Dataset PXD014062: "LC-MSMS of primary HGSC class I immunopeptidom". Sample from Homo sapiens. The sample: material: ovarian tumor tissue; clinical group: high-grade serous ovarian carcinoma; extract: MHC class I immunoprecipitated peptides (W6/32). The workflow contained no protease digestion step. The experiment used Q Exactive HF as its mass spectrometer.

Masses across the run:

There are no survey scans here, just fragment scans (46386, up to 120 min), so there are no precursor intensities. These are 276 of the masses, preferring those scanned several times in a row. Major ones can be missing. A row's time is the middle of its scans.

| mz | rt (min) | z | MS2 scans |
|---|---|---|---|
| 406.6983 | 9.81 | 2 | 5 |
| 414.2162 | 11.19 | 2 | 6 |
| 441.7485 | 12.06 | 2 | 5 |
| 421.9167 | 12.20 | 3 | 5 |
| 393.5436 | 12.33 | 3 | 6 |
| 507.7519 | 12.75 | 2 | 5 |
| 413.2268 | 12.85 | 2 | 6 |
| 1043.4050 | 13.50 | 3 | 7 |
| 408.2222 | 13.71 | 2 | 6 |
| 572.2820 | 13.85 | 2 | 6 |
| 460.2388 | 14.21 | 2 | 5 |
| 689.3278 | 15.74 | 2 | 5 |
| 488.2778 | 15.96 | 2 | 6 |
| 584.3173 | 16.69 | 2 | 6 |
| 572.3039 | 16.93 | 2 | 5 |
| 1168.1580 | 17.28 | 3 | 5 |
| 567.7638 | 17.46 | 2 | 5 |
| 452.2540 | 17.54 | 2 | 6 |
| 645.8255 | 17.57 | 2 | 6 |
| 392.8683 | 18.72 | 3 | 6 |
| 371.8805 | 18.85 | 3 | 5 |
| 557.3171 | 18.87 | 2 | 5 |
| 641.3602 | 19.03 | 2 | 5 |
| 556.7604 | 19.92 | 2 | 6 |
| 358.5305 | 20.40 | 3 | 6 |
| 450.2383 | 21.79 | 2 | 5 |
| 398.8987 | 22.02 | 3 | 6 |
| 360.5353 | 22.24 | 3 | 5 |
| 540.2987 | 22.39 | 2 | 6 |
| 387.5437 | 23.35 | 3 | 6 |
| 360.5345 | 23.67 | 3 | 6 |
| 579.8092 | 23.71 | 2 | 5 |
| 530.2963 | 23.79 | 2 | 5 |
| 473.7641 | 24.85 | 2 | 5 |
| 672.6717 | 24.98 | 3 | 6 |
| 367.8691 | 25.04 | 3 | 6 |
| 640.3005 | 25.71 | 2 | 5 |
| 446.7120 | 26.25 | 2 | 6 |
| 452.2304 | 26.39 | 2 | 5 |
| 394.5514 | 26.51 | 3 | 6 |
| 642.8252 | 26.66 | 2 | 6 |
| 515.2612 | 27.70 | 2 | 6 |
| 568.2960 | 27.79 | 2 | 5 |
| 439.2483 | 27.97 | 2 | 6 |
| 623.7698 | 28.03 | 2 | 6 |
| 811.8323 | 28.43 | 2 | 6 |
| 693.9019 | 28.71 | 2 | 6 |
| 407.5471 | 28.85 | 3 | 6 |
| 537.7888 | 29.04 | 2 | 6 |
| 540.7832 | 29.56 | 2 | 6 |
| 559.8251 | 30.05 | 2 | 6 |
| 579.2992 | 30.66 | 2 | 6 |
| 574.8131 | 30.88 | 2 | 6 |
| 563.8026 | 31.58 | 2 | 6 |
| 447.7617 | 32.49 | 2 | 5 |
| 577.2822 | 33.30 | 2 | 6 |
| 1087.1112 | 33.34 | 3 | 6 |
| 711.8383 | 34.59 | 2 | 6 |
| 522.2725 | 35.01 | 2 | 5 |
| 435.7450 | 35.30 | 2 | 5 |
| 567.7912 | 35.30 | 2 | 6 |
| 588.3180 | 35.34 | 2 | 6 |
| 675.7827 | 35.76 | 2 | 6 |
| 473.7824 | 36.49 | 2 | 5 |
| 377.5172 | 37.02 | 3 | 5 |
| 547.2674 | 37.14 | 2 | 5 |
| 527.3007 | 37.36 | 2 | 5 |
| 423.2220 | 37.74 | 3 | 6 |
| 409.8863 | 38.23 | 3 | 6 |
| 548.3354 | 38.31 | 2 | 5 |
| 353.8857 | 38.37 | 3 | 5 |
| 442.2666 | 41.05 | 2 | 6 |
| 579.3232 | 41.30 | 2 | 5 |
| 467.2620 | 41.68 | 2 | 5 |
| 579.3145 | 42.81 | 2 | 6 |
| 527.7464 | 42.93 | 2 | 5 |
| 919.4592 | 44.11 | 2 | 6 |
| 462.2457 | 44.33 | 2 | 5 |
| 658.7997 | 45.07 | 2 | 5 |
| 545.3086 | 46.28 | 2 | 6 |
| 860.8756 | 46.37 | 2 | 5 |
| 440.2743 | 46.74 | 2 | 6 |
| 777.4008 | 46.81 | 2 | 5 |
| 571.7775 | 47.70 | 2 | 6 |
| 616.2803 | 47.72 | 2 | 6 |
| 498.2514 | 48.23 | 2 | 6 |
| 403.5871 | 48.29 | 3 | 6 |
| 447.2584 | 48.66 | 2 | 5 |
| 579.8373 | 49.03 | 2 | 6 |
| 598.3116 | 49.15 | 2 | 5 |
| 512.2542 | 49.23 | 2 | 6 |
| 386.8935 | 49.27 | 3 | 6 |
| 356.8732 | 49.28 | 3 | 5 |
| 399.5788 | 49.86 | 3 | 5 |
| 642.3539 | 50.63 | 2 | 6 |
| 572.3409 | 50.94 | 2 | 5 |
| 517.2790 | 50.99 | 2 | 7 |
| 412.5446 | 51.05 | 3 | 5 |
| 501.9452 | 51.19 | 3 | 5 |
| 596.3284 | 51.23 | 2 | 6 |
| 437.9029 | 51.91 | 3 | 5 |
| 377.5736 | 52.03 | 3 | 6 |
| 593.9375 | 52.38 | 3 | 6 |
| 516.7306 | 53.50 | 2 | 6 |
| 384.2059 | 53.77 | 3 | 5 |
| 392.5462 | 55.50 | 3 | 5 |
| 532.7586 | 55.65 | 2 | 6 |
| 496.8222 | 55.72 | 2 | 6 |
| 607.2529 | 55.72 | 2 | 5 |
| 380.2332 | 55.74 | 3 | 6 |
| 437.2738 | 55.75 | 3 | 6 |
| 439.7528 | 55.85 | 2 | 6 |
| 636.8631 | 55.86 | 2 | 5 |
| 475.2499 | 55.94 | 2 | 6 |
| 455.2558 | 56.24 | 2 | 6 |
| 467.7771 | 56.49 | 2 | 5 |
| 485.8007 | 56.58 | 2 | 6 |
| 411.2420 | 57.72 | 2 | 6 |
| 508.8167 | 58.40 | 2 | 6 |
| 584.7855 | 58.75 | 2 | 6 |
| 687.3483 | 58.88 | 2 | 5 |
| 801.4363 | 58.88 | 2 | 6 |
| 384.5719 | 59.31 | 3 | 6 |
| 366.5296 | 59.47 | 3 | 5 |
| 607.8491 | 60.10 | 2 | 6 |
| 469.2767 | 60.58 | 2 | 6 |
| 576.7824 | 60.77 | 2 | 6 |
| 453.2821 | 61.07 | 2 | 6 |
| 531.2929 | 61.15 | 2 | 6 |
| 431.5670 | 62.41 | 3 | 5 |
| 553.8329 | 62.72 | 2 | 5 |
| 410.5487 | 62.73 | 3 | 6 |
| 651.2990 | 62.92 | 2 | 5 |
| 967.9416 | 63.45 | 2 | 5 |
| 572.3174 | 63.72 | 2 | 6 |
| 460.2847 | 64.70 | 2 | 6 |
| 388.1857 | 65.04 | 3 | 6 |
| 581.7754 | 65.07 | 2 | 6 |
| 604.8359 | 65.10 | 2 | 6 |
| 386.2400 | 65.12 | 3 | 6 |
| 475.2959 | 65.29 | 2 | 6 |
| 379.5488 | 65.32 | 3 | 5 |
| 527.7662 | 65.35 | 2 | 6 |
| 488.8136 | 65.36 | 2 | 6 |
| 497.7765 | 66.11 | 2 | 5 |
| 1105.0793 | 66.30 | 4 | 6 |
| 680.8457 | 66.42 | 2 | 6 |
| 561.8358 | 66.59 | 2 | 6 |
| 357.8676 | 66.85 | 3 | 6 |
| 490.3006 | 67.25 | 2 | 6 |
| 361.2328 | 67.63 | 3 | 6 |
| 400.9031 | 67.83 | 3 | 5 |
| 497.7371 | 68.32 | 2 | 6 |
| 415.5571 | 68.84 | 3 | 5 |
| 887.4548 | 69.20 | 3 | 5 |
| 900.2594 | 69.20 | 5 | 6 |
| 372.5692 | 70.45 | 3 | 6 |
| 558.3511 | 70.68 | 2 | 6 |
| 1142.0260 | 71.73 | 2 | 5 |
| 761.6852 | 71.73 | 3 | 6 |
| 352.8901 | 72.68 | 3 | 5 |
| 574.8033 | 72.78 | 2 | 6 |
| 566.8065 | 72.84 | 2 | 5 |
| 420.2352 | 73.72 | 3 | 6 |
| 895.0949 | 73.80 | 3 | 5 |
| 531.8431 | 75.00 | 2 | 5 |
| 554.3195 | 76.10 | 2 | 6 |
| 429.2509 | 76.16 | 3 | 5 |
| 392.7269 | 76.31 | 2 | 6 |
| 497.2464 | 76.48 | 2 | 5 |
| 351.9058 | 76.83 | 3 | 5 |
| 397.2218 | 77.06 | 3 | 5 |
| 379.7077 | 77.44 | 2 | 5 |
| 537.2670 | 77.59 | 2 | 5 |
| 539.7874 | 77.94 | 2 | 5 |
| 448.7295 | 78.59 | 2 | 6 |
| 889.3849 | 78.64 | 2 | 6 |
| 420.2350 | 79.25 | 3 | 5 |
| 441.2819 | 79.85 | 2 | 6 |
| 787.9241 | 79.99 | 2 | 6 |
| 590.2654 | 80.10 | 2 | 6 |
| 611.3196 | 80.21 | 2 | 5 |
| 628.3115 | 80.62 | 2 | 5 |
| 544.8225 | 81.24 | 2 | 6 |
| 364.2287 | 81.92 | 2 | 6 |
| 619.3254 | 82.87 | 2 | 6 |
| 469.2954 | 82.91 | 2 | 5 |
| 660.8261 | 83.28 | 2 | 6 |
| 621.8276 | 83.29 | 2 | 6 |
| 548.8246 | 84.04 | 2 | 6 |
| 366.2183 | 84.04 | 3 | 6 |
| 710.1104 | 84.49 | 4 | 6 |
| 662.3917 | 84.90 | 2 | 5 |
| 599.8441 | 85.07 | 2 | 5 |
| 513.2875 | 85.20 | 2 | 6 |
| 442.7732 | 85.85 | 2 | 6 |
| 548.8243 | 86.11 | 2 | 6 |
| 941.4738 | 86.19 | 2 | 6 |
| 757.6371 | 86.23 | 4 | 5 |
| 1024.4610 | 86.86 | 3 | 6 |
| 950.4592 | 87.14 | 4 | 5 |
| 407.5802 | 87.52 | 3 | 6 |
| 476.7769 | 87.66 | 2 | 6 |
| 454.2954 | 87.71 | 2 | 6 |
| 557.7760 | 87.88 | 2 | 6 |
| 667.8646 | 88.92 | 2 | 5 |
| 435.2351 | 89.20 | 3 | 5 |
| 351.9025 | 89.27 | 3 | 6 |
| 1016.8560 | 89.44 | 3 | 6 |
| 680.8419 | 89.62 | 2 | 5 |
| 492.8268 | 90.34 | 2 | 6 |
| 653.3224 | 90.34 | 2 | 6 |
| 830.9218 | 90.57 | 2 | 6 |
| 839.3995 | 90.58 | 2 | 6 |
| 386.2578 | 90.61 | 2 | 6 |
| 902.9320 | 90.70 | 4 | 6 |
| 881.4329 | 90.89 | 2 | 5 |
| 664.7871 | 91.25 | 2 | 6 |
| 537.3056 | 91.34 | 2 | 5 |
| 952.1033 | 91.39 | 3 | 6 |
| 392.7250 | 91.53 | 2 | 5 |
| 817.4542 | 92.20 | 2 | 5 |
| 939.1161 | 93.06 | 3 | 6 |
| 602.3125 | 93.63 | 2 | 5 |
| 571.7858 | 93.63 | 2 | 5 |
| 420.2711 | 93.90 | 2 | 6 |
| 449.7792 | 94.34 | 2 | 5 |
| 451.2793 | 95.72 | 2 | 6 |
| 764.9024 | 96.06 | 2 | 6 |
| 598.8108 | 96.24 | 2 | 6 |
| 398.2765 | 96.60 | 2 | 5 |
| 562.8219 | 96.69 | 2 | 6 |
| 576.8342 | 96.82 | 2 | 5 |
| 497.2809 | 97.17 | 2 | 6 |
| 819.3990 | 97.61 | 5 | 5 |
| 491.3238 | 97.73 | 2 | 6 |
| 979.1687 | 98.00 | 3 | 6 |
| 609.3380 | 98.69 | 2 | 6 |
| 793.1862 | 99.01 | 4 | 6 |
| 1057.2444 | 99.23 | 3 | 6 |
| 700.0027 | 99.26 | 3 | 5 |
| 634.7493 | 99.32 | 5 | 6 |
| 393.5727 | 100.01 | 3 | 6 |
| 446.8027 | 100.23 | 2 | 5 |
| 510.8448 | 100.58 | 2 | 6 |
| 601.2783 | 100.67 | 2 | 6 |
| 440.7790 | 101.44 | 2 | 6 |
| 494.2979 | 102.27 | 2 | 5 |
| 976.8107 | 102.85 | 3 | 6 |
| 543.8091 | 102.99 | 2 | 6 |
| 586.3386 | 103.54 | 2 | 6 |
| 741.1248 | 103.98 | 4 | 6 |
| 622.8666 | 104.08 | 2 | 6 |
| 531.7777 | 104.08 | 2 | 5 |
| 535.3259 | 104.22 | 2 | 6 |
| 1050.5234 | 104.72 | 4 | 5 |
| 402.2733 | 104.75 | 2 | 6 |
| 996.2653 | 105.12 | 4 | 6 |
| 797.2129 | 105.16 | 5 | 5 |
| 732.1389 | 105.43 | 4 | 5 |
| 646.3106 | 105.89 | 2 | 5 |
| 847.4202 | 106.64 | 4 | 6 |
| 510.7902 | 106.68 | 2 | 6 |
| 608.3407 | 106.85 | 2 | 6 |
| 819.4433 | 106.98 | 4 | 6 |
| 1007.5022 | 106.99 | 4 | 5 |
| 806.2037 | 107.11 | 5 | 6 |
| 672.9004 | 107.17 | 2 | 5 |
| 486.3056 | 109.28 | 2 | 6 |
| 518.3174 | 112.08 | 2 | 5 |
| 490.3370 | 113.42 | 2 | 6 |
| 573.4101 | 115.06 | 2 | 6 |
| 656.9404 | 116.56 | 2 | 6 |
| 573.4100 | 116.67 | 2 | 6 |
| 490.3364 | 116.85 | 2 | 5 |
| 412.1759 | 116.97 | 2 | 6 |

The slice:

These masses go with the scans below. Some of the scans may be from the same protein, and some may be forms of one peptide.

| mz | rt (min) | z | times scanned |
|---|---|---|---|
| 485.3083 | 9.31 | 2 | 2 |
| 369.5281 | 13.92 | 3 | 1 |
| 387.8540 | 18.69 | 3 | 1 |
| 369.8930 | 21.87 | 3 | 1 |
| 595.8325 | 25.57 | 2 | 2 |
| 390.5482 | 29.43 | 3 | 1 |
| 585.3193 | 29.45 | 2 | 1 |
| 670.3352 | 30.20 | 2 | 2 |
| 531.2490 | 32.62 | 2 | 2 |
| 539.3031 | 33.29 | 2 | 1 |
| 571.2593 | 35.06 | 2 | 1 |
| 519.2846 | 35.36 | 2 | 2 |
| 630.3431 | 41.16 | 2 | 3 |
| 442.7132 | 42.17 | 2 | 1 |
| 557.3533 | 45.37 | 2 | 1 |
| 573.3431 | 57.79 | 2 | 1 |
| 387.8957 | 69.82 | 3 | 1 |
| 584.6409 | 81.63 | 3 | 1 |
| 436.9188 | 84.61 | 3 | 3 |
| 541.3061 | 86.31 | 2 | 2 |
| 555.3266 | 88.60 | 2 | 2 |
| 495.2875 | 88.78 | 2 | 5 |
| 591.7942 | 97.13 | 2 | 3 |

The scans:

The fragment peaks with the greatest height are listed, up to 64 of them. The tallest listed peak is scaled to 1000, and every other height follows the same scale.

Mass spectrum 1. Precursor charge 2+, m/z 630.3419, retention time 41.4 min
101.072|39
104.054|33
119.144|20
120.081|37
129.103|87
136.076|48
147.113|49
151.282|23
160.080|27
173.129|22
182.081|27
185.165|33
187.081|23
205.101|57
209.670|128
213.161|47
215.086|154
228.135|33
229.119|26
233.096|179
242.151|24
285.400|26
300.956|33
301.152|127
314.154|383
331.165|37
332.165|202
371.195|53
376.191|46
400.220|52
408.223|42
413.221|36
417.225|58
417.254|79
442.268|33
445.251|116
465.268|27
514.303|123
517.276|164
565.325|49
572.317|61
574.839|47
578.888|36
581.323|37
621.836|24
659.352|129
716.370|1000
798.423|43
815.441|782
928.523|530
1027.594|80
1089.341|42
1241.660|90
Assignment: MTVLVGSPRKDG
Conf.: secure
Alternatives: none found
Assigned peaks: 104.054 M immonium, 185.165 internal VL-CO, 205.101 a2, 213.161 internal VL, 215.086 b2-H2O, 233.096 b2, 301.152 y3-H2O, 314.154 b3-H2O, 332.165 b3, 408.223 y8^2+, 417.254 a4, 445.251 b4, 514.303 y10^2+, 572.317 y5, 621.836 prec-NH3^2+, 659.352 y6, 716.370 y7, 798.423 y8-NH3, 815.441 y8, 928.523 y9, 1027.594 y10

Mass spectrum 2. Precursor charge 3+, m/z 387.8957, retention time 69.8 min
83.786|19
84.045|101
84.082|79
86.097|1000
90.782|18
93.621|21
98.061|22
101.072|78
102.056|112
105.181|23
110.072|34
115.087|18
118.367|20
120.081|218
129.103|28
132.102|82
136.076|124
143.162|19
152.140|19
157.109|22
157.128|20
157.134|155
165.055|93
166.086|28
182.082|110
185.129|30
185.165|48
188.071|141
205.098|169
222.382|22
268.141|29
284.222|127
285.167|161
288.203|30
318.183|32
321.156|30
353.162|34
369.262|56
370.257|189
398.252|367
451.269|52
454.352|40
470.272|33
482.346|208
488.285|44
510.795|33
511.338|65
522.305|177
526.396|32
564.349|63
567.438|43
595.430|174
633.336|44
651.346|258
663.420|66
Assignment: RQILEALRY
Conf.: secure
Alternatives: none found
Assigned peaks: 84.045 E-H2O immonium, 86.097 L/I immonium, 101.072 Q immonium, 102.056 E immonium, 136.076 Y immonium, 157.134 internal AL-CO, 182.082 y1, 185.129 internal AL, 268.141 b2-NH3, 285.167 b2, 321.156 y2-NH3, 370.257 a3, 398.252 b3, 451.269 y3, 470.272 internal EALR, 511.338 b4, 522.305 y4, 633.336 y5-H2O, 651.346 y5

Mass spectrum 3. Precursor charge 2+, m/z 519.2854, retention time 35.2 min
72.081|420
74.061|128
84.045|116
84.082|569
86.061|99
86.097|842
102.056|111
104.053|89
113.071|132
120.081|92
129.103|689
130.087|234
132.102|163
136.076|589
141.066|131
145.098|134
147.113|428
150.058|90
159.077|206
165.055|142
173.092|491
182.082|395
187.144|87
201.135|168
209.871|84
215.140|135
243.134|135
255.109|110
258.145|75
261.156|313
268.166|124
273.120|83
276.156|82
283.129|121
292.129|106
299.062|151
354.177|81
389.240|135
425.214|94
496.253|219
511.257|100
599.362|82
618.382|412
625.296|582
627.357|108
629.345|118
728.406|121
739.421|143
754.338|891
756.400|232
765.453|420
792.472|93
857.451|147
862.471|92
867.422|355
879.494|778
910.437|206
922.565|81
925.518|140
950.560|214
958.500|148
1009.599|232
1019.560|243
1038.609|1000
Assignment: GTNFTKLEK
Conf.: secure
Alternatives: none found
Assigned peaks: 74.061 T immonium, 84.045 E-H2O immonium, 84.082 K-NH3 immonium, 86.097 L/I immonium, 102.056 E immonium, 120.081 F immonium, 129.103 y1-H2O, 130.087 y1-NH3, 141.066 b2-H2O, 147.113 y1, 159.077 b2, 255.109 b3-H2O, 258.145 y2-H2O, 273.120 b3, 276.156 y2, 389.240 y3, 618.382 y5, 765.453 y6, 862.471 y7-NH3, 879.494 y7

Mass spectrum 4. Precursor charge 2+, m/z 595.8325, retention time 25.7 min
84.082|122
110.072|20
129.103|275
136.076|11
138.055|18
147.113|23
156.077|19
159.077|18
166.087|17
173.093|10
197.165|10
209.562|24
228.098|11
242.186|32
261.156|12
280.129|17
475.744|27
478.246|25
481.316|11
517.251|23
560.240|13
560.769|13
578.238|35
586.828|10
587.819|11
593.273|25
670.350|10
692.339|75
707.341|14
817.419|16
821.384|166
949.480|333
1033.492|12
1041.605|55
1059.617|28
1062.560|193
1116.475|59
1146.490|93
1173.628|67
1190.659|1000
Assignment: KLKEVDRTAM
Conf.: secure
Alternatives: none found
Assigned peaks: 84.082 K-NH3 immonium, 242.186 b2, 478.246 y4, 481.316 b4-H2O, 586.828 prec-H2O^2+, 593.273 y5, 692.339 y6, 821.384 y7, 949.480 y8, 1041.605 b9, 1062.560 y9, 1190.659 prec

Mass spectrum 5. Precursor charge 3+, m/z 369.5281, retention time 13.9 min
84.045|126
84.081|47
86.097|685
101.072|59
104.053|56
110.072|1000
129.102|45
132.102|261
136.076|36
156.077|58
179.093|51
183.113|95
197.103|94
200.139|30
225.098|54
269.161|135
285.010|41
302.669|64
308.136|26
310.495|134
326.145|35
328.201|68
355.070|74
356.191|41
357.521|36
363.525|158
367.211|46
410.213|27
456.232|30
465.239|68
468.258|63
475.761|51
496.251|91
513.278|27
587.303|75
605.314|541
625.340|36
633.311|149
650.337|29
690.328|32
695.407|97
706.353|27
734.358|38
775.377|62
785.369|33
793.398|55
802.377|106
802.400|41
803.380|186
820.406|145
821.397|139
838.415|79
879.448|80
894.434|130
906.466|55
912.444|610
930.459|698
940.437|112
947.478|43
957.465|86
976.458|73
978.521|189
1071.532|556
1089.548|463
Assignment: QVREHTSHL
Conf.: secure
Alternatives: none found
Assigned peaks: 84.045 E-H2O immonium, 86.097 L/I immonium, 101.072 a1, 110.072 H immonium, 132.102 y1, 200.139 a2, 269.161 y2, 308.136 internal HTS-H2O, 326.145 internal HTS, 356.191 y3, 363.525 prec-H2O^3+, 367.211 b3-NH3, 496.251 b4-NH3, 513.278 b4, 633.311 b5-NH3, 650.337 b5, 734.358 b6-NH3, 820.406 b7-H2O, 821.397 b7-NH3, 838.415 b7, 879.448 y7, 957.465 b8-H2O, 978.521 y8

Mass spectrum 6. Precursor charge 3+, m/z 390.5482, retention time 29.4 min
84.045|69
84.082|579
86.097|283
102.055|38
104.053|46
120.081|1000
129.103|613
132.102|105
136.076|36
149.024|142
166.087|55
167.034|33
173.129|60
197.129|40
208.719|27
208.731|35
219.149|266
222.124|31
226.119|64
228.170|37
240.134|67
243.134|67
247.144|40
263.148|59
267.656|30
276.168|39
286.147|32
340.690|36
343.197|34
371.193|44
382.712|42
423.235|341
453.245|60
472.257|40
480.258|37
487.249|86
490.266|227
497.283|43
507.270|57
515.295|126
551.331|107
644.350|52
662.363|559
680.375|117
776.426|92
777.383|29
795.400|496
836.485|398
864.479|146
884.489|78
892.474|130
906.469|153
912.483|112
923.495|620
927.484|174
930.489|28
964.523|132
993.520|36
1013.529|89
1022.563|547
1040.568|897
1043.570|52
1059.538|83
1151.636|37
Assignment: FVKDEKTRF
Conf.: secure
Alternatives: none found
Assigned peaks: 84.045 E-H2O immonium, 84.082 K-NH3 immonium, 102.055 E immonium, 120.081 F immonium, 166.087 y1, 219.149 a2, 228.170 internal VK, 247.144 b2, 267.656 y4-NH3^2+, 276.168 y4^2+, 340.690 y5^2+, 343.197 internal VKD, 423.235 y3, 453.245 y7-H2O^2+, 472.257 b4-H2O, 490.266 b4, 515.295 internal EKTR, 551.331 y4, 662.363 y5-H2O, 680.375 y5, 777.383 y6-H2O, 795.400 y6, 906.469 y7-NH3, 923.495 y7, 1022.563 y8

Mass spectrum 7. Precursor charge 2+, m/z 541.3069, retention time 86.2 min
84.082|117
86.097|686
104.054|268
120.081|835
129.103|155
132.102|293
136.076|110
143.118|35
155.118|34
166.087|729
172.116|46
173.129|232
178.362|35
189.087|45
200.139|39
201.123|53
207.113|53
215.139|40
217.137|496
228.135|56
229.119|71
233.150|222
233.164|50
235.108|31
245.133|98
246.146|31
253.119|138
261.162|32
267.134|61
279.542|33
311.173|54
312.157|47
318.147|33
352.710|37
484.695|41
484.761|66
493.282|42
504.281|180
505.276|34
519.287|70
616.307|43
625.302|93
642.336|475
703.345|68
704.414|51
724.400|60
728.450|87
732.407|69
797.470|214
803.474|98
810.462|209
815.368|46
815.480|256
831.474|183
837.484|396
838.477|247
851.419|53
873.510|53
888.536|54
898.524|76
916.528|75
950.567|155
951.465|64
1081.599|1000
Assignment: MIIRTLSTF
Conf.: secure
Alternatives: none found
Assigned peaks: 86.097 L/I immonium, 104.054 M immonium, 120.081 F immonium, 166.087 y1, 173.129 internal LS-CO, 189.087 internal ST, 201.123 internal LS, 215.139 internal TL, 217.137 a2, 245.133 b2, 267.134 y2, 724.400 y6, 728.450 b6, 797.470 b7-H2O, 815.480 b7, 837.484 y7, 888.536 a8, 898.524 b8-H2O, 916.528 b8, 950.567 y8

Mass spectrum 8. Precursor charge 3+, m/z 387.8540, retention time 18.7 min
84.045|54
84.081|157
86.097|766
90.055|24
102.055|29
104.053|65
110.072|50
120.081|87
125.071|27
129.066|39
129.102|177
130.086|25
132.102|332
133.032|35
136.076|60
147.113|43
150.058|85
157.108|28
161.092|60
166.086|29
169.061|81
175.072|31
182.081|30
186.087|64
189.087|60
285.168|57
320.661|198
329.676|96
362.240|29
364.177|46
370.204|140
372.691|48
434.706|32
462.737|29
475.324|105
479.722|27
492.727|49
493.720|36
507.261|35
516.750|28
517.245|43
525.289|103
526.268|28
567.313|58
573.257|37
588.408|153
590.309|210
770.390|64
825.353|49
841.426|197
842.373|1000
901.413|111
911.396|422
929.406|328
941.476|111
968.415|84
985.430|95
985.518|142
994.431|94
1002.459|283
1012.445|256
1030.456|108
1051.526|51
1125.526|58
Assignment: RPRDDSDSTL
Conf.: secure
Alternatives: none found
Assigned peaks: 86.097 L/I immonium, 132.102 y1, 161.092 internal ST-CO, 189.087 internal ST, 320.661 b5^2+, 364.177 b6^2+, 525.289 b4, 825.353 b7-NH3, 842.373 b7, 901.413 a8, 911.396 b8-H2O, 929.406 b8, 1002.459 a9, 1012.445 b9-H2O, 1030.456 b9

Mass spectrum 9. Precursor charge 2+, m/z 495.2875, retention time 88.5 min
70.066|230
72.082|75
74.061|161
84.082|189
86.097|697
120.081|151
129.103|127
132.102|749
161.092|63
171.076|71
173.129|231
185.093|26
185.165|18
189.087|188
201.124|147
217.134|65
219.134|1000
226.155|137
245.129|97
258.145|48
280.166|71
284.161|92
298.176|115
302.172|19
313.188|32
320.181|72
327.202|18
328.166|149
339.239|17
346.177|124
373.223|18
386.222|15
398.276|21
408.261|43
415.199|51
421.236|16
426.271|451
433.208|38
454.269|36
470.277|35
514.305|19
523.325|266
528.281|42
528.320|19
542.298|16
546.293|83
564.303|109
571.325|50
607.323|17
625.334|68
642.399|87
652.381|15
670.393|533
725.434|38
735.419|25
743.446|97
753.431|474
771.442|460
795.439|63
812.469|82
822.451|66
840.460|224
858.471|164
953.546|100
Assignment: KPSLPFTSL
Conf.: secure
Alternatives: none found
Assigned peaks: 70.066 P immonium, 74.061 T immonium, 84.082 K-NH3 immonium, 86.097 L/I immonium, 120.081 F immonium, 132.102 y1, 161.092 internal TS-CO, 171.076 internal TS-H2O, 185.093 internal PS, 189.087 internal TS, 201.124 y2-H2O, 217.134 internal PF-CO, 219.134 y2, 226.155 b2, 245.129 internal PF, 280.166 internal PSL-H2O, 298.176 internal PSL, 302.172 y3-H2O, 313.188 b3, 320.181 y3, 328.166 internal PFT-H2O, 346.177 internal PFT, 386.222 b7^2+, 398.276 a4, 408.261 b4-H2O, 426.271 b4, 433.208 internal PFTS, 523.325 b5, 542.298 internal PSLPF, 546.293 y5-H2O, 564.303 y5, 642.399 a6, 652.381 b6-H2O, 670.393 b6, 743.446 a7, 753.431 b7-H2O, 771.442 b7, 840.460 b8-H2O, 858.471 b8

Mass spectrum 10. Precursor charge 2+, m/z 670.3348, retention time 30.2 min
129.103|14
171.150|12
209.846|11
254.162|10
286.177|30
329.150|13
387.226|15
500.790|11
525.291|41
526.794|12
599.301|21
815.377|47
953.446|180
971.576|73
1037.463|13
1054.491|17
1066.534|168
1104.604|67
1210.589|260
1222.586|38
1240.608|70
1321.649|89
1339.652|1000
Assignment: RPRDPSEDTPAV
Conf.: probable
Alternatives: none found
Assigned peaks: 254.162 b2, 286.177 y3, 387.226 y4, 525.291 b4, 815.377 y8, 953.446 b8, 1037.463 b9-NH3, 1054.491 b9, 1222.586 b11

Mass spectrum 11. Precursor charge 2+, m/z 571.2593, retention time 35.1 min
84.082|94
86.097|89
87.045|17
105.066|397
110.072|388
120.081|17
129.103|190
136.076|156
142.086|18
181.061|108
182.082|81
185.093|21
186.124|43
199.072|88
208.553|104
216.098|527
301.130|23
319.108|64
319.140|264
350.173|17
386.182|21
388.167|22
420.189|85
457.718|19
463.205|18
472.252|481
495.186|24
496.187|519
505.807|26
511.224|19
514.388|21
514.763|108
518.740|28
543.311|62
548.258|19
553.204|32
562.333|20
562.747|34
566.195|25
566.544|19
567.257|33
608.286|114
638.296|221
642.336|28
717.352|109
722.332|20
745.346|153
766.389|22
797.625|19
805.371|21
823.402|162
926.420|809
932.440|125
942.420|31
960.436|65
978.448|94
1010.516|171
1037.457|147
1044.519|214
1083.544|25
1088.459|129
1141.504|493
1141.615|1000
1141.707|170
Assignment: SQCGKAFTHY
Conf.: secure
Alternatives: none found
Assigned peaks: 84.082 K-NH3 immonium, 110.072 H immonium, 120.081 F immonium, 136.076 Y immonium, 182.082 y1, 199.072 b2-NH3, 216.098 b2, 301.130 y2-H2O, 319.108 b3, 319.140 y2, 386.182 internal FTH, 420.189 y3, 518.740 y9-H2O^2+, 562.747 prec-NH3^2+, 567.257 y4, 638.296 y5, 722.332 b7, 766.389 y6, 805.371 b8-H2O, 926.420 y8, 932.440 a9, 942.420 b9-H2O, 960.436 b9, 1037.457 y9-NH3, 1141.504 prec

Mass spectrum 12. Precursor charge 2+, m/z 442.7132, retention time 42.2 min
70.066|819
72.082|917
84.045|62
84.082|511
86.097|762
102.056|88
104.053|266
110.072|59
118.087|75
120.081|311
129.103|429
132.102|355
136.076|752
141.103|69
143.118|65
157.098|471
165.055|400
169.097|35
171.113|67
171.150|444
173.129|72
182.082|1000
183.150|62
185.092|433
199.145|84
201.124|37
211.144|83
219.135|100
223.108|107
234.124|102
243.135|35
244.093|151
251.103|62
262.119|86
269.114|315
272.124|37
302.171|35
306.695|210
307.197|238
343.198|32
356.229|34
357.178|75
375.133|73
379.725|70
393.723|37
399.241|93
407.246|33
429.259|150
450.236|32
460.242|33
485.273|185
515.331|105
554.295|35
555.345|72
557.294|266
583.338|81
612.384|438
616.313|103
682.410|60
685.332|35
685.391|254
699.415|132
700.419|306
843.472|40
Assignment: not identified

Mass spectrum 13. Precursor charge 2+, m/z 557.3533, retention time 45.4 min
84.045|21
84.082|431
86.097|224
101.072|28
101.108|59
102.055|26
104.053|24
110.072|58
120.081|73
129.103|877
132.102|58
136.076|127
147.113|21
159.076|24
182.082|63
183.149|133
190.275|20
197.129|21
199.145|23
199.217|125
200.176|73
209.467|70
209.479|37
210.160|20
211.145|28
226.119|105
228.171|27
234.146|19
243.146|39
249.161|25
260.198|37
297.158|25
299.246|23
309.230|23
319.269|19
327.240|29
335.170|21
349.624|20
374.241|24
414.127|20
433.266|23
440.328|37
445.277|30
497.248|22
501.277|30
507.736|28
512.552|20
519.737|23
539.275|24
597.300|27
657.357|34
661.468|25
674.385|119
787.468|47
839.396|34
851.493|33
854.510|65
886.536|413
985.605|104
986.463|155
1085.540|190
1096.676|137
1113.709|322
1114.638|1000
Assignment: KVVLTQANKL
Conf.: secure
Alternatives: none found
Assigned peaks: 84.045 Q-NH3 immonium, 84.082 K-NH3 immonium, 86.097 L/I immonium, 101.072 Q immonium, 101.108 a1, 132.102 y1, 200.176 a2, 210.160 b2-H2O, 211.145 b2-NH3, 228.171 b2, 260.198 y2, 299.246 a3, 309.230 b3-H2O, 327.240 b3, 374.241 y3, 440.328 b4, 445.277 y4, 657.357 y6-NH3, 674.385 y6, 787.468 y7, 854.510 b8, 886.536 y8, 985.605 y9

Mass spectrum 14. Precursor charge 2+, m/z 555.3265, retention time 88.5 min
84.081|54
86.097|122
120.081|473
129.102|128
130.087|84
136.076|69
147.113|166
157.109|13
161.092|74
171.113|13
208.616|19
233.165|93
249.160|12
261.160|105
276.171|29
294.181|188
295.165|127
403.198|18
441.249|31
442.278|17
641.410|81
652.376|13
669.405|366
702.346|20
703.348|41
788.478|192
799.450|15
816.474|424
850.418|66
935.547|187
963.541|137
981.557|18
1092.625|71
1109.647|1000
Assignment: RTALNLFFK
Conf.: secure
Alternatives: none found
Assigned peaks: 84.081 K-NH3 immonium, 86.097 L/I immonium, 120.081 F immonium, 129.102 y1-H2O, 130.087 y1-NH3, 147.113 y1, 233.165 internal LF-CO, 261.160 internal LF, 276.171 y2-H2O, 294.181 y2, 441.249 y3, 442.278 b4, 641.410 a6, 652.376 b6-NH3, 669.405 b6, 788.478 a7, 799.450 b7-NH3, 816.474 b7, 935.547 a8, 963.541 b8, 1109.647 prec

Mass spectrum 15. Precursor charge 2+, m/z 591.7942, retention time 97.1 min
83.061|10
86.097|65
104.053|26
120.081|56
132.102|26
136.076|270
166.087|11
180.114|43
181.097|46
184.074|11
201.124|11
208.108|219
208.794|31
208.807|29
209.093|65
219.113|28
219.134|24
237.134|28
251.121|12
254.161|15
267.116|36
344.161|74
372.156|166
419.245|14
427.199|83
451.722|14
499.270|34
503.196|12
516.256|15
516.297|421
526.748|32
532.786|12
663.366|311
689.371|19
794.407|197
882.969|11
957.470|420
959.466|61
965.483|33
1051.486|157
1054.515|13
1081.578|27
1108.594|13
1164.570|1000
Assignment: QPYMFPRML
Conf.: secure
Alternatives: none found
Assigned peaks: 86.097 L/I immonium, 104.053 M immonium, 120.081 F immonium, 132.102 y1, 136.076 Y immonium, 208.108 b2-H2O, 209.093 b2-NH3, 254.161 internal PR, 372.156 b3-NH3, 419.245 y3, 451.722 b7-H2O^2+, 499.270 y4-NH3, 503.196 b4-NH3, 516.297 y4, 663.366 y5, 794.407 y6, 957.470 y7, 1051.486 b8, 1054.515 y8

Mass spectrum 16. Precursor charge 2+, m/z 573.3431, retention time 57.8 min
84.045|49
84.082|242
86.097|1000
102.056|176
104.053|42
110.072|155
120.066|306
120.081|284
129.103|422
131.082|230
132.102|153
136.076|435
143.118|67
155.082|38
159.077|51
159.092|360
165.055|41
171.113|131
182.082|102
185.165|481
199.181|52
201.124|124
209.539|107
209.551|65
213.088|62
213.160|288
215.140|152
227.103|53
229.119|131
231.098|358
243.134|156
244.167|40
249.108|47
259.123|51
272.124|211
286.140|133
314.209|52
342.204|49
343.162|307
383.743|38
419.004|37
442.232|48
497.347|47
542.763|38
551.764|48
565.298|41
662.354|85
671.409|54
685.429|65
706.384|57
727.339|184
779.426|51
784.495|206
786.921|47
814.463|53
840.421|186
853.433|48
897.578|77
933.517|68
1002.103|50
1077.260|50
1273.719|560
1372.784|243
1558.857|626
Assignment: VLTSKAAILET
Conf.: probable
Alternatives: none found
Assigned peaks: 84.045 E-H2O immonium, 84.082 K-NH3 immonium, 86.097 L/I immonium, 102.056 y1-H2O, 120.066 y1, 185.165 a2, 213.160 b2, 231.098 y2-H2O, 249.108 y2, 314.209 b3, 383.743 b8-H2O^2+, 671.409 b7, 784.495 b8, 814.463 y8-H2O, 897.578 b9

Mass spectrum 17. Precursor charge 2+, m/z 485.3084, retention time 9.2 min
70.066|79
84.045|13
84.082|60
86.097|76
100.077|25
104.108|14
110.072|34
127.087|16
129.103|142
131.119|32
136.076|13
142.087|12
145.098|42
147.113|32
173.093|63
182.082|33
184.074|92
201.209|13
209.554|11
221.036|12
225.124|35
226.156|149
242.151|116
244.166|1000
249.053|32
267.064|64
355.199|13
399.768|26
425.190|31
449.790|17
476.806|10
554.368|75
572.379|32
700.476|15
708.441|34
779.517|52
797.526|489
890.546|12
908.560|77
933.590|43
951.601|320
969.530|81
Assignment: ATPKKTVPK
Conf.: secure
Alternatives: none found
Assigned peaks: 70.066 P immonium, 84.082 K-NH3 immonium, 129.103 y1-H2O, 145.098 a2, 147.113 y1, 173.093 b2, 226.156 y2-H2O, 242.151 a3, 244.166 y2, 449.790 y8^2+, 554.368 y5-H2O, 572.379 y5, 700.476 y6, 708.441 b7-H2O, 779.517 y7-H2O, 797.526 y7

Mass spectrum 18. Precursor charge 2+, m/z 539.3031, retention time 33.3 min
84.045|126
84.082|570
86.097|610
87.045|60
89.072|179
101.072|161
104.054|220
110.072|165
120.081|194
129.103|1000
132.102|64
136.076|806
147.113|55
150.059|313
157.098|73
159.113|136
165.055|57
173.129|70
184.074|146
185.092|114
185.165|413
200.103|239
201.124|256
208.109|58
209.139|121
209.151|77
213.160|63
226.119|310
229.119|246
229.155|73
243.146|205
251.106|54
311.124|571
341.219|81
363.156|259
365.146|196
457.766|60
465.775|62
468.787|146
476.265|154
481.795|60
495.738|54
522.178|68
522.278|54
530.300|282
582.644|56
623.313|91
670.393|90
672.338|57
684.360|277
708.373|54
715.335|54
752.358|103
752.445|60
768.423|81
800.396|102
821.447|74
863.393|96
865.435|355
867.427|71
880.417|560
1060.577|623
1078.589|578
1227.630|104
Assignment: unassigned

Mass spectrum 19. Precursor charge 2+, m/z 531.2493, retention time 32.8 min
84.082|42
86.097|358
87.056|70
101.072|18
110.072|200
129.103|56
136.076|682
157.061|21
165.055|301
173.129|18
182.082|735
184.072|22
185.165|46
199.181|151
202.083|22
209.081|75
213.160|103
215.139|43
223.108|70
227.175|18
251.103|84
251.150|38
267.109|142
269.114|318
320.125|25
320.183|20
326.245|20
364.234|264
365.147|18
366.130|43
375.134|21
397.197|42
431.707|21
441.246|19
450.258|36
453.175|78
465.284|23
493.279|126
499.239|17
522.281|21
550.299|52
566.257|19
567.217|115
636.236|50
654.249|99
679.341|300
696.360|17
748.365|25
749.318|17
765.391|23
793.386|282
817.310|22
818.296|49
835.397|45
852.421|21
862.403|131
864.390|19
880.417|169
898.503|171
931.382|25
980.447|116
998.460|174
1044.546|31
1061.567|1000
Assignment: LIHEGENSY
Conf.: secure
Alternatives: none found
Assigned peaks: 86.097 L/I immonium, 87.056 N immonium, 110.072 H immonium, 136.076 Y immonium, 182.082 y1, 184.072 internal NS-H2O, 199.181 a2, 202.083 internal NS, 227.175 b2, 251.103 y2-H2O, 251.150 internal IH, 267.109 internal HE, 269.114 y2, 364.234 b3, 365.147 y3-H2O, 366.130 y3-NH3, 397.197 b7^2+, 431.707 b8-H2O^2+, 453.175 internal HEGE, 465.284 a4, 493.279 b4, 550.299 b5, 679.341 b6, 765.391 a7, 793.386 b7, 817.310 y7-H2O, 818.296 y7-NH3, 852.421 a8, 862.403 b8-H2O, 880.417 b8, 931.382 y8-NH3

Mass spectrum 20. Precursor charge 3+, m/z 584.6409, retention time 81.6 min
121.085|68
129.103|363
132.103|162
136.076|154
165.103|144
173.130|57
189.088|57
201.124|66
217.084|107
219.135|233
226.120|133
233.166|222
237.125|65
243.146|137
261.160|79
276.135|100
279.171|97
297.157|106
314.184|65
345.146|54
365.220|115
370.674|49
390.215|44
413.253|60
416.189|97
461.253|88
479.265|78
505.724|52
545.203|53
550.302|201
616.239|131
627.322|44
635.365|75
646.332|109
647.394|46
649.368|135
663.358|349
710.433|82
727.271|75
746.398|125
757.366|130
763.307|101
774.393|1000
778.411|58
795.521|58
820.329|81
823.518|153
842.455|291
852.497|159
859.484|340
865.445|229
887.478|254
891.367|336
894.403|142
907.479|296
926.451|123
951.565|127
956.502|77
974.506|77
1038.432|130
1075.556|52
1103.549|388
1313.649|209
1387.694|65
Assignment: FLRDNQLSEVANKFA
Conf.: secure
Alternatives: none found
Assigned peaks: 233.166 a2, 237.125 y2, 243.146 b2-H2O, 261.160 b2, 314.184 internal ANK, 365.220 y3, 390.215 internal NKF, 413.253 internal VANK, 461.253 y4-H2O, 479.265 y4, 550.302 y5, 646.332 b5, 649.368 y6, 746.398 a6, 757.366 b6-NH3, 774.393 b6, 778.411 y7, 859.484 a7, 865.445 y8, 887.478 b7, 956.502 b8-H2O, 974.506 b8, 1075.556 a9, 1103.549 b9, 1387.694 b12
Probable second peptide in the scan: FQYDHEAFL, charge 2, m/z 585.27; its peaks: 132.103 y1, 276.135 b2, 279.171 y2, 820.329 b6, 891.367 b7, 894.403 y7, 1038.432 b8

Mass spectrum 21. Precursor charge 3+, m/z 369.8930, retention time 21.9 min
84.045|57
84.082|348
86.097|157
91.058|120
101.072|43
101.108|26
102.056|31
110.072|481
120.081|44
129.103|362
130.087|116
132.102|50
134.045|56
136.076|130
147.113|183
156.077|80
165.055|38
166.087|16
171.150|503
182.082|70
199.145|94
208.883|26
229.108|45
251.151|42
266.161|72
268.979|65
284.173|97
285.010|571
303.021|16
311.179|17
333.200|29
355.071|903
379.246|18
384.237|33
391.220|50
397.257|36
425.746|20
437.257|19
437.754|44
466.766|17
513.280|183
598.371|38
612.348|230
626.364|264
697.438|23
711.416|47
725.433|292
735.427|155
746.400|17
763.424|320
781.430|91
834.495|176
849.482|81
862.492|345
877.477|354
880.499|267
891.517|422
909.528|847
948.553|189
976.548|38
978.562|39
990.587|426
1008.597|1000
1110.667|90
Assignment: VVQRVEIHK
Conf.: secure
Alternatives: none found
Assigned peaks: 84.045 E-H2O immonium, 84.082 K-NH3 immonium, 86.097 L/I immonium, 101.072 Q immonium, 101.108 K immonium, 102.056 E immonium, 110.072 H immonium, 129.103 y1-H2O, 130.087 y1-NH3, 147.113 y1, 171.150 a2, 199.145 b2, 266.161 y2-H2O, 284.173 y2, 379.246 y3-H2O, 384.237 internal VQR, 397.257 y3, 513.280 internal QRVE, 711.416 b6, 891.517 y7-H2O, 909.528 y7, 990.587 y8-H2O, 1008.597 y8

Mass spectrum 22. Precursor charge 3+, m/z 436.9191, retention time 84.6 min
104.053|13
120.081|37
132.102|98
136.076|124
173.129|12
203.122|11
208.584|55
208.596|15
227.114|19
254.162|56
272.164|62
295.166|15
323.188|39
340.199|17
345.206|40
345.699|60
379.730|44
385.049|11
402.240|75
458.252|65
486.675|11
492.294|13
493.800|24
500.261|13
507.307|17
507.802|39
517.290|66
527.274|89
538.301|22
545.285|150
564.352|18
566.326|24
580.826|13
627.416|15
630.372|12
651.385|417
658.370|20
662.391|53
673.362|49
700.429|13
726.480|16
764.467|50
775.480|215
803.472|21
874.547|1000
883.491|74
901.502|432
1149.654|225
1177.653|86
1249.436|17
Assignment: RPFGSISRIYL
Conf.: secure
Alternatives: none found
Assigned peaks: 120.081 F immonium, 132.102 y1, 136.076 Y immonium, 254.162 b2, 295.166 y2, 458.252 b4, 507.802 b9^2+, 517.290 a5, 527.274 b5-H2O, 545.285 b5, 564.352 y4, 630.372 a6, 651.385 y5, 658.370 b6, 764.467 y6, 883.491 b8-H2O, 901.502 b8, 1149.654 a10, 1177.653 b10

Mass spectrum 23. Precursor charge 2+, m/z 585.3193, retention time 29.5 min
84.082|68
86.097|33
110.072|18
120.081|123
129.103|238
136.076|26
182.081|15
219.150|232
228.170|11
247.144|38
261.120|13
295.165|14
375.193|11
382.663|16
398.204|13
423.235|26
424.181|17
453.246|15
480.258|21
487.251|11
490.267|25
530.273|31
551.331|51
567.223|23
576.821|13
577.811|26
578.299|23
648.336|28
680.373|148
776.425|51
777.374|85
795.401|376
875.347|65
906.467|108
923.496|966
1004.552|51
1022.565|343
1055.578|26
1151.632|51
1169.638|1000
Same neutral mass as scan 6, in a different charge state and at about the same time. The peaks in common include scan 6's b2, b4, y3, y4, y5, y6, y7 and y8.
Assignment: FVKDEKTRF
Conf.: secure
Alternatives: none found
Assigned peaks: 84.082 K-NH3 immonium, 120.081 F immonium, 219.150 a2, 228.170 internal VK, 247.144 b2, 398.204 y6^2+, 423.235 y3, 453.246 y7-H2O^2+, 490.267 b4, 551.331 y4, 680.373 y5, 795.401 y6, 906.467 y7-NH3, 923.496 y7, 1004.552 b8, 1022.565 y8, 1169.638 prec

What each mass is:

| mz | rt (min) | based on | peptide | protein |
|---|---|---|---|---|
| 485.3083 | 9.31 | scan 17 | ATPKKTVPK | NOLC1 |
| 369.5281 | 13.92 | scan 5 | QVREHTSHL | RRBP1 |
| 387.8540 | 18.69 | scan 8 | RPRDDSDSTL | SYMPK |
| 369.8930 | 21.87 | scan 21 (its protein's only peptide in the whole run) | VVQRVEIHK | TAX1BP3 (rests on one peptide) |
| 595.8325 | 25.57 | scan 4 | KLKEVDRTAM | SEC31A |
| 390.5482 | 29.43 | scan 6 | FVKDEKTRF | COPA |
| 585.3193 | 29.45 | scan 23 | FVKDEKTRF | COPA |
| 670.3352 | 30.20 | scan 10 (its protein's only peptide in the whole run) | RPRDPSEDTPAV | MINDY4 (rests on one peptide) |
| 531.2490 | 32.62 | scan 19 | LIHEGENSY | ZNF460 |
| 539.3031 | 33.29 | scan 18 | unassigned | - |
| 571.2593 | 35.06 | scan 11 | SQCGKAFTHY | ZNF460 |
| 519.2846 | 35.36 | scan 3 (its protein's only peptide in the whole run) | GTNFTKLEK | TXNDC9 (rests on one peptide) |
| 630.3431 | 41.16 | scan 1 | MTVLVGSPRKDG | GALK1 |
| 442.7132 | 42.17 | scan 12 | unassigned | - |
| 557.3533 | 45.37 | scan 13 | KVVLTQANKL | SEC31A |
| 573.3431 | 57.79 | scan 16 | VLTSKAAILET | RRBP1 |
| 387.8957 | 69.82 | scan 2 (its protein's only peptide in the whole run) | RQILEALRY | CASK (rests on one peptide) |
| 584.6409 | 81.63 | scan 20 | FLRDNQLSEVANKFA | NOLC1 |
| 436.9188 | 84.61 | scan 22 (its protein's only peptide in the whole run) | RPFGSISRIYL | EIF3G (rests on one peptide) |
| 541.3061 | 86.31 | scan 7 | MIIRTLSTF | RBP1 |
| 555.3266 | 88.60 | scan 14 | RTALNLFFK | COPA |
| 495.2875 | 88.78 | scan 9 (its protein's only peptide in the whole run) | KPSLPFTSL | IL2RG (rests on one peptide) |
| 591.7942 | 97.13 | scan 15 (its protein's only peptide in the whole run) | QPYMFPRML | RARG (rests on one peptide) |

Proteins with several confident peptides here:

- Scans 4 and 13: 2 peptides of Protein transport protein Sec31A (SEC31A, O94979). These scans cover residues 2-11 and 1209-1218 of its 1220 residues.
- Scans 5 and 16: 2 peptides of Ribosome-binding protein 1 (RRBP1, Q9P2E9). These scans cover residues 162-172 and 1193-1201 of its 1410 residues.
- Scans 6, 14 and 23: 2 peptides of Coatomer subunit alpha (COPA, P53621). These scans cover residues 641-649 and 1106-1114 of its 1224 residues.
- Scans 11 and 19: 2 peptides of Zinc finger protein 460 (ZNF460, Q14592). These scans cover residues 163-171 and 367-376 of its 562 residues.
- Scans 17 and 20: 2 peptides of Nucleolar and coiled-body phosphoprotein 1 (NOLC1, Q14978). These scans cover residues 21-35 and 237-245 of its 699 residues.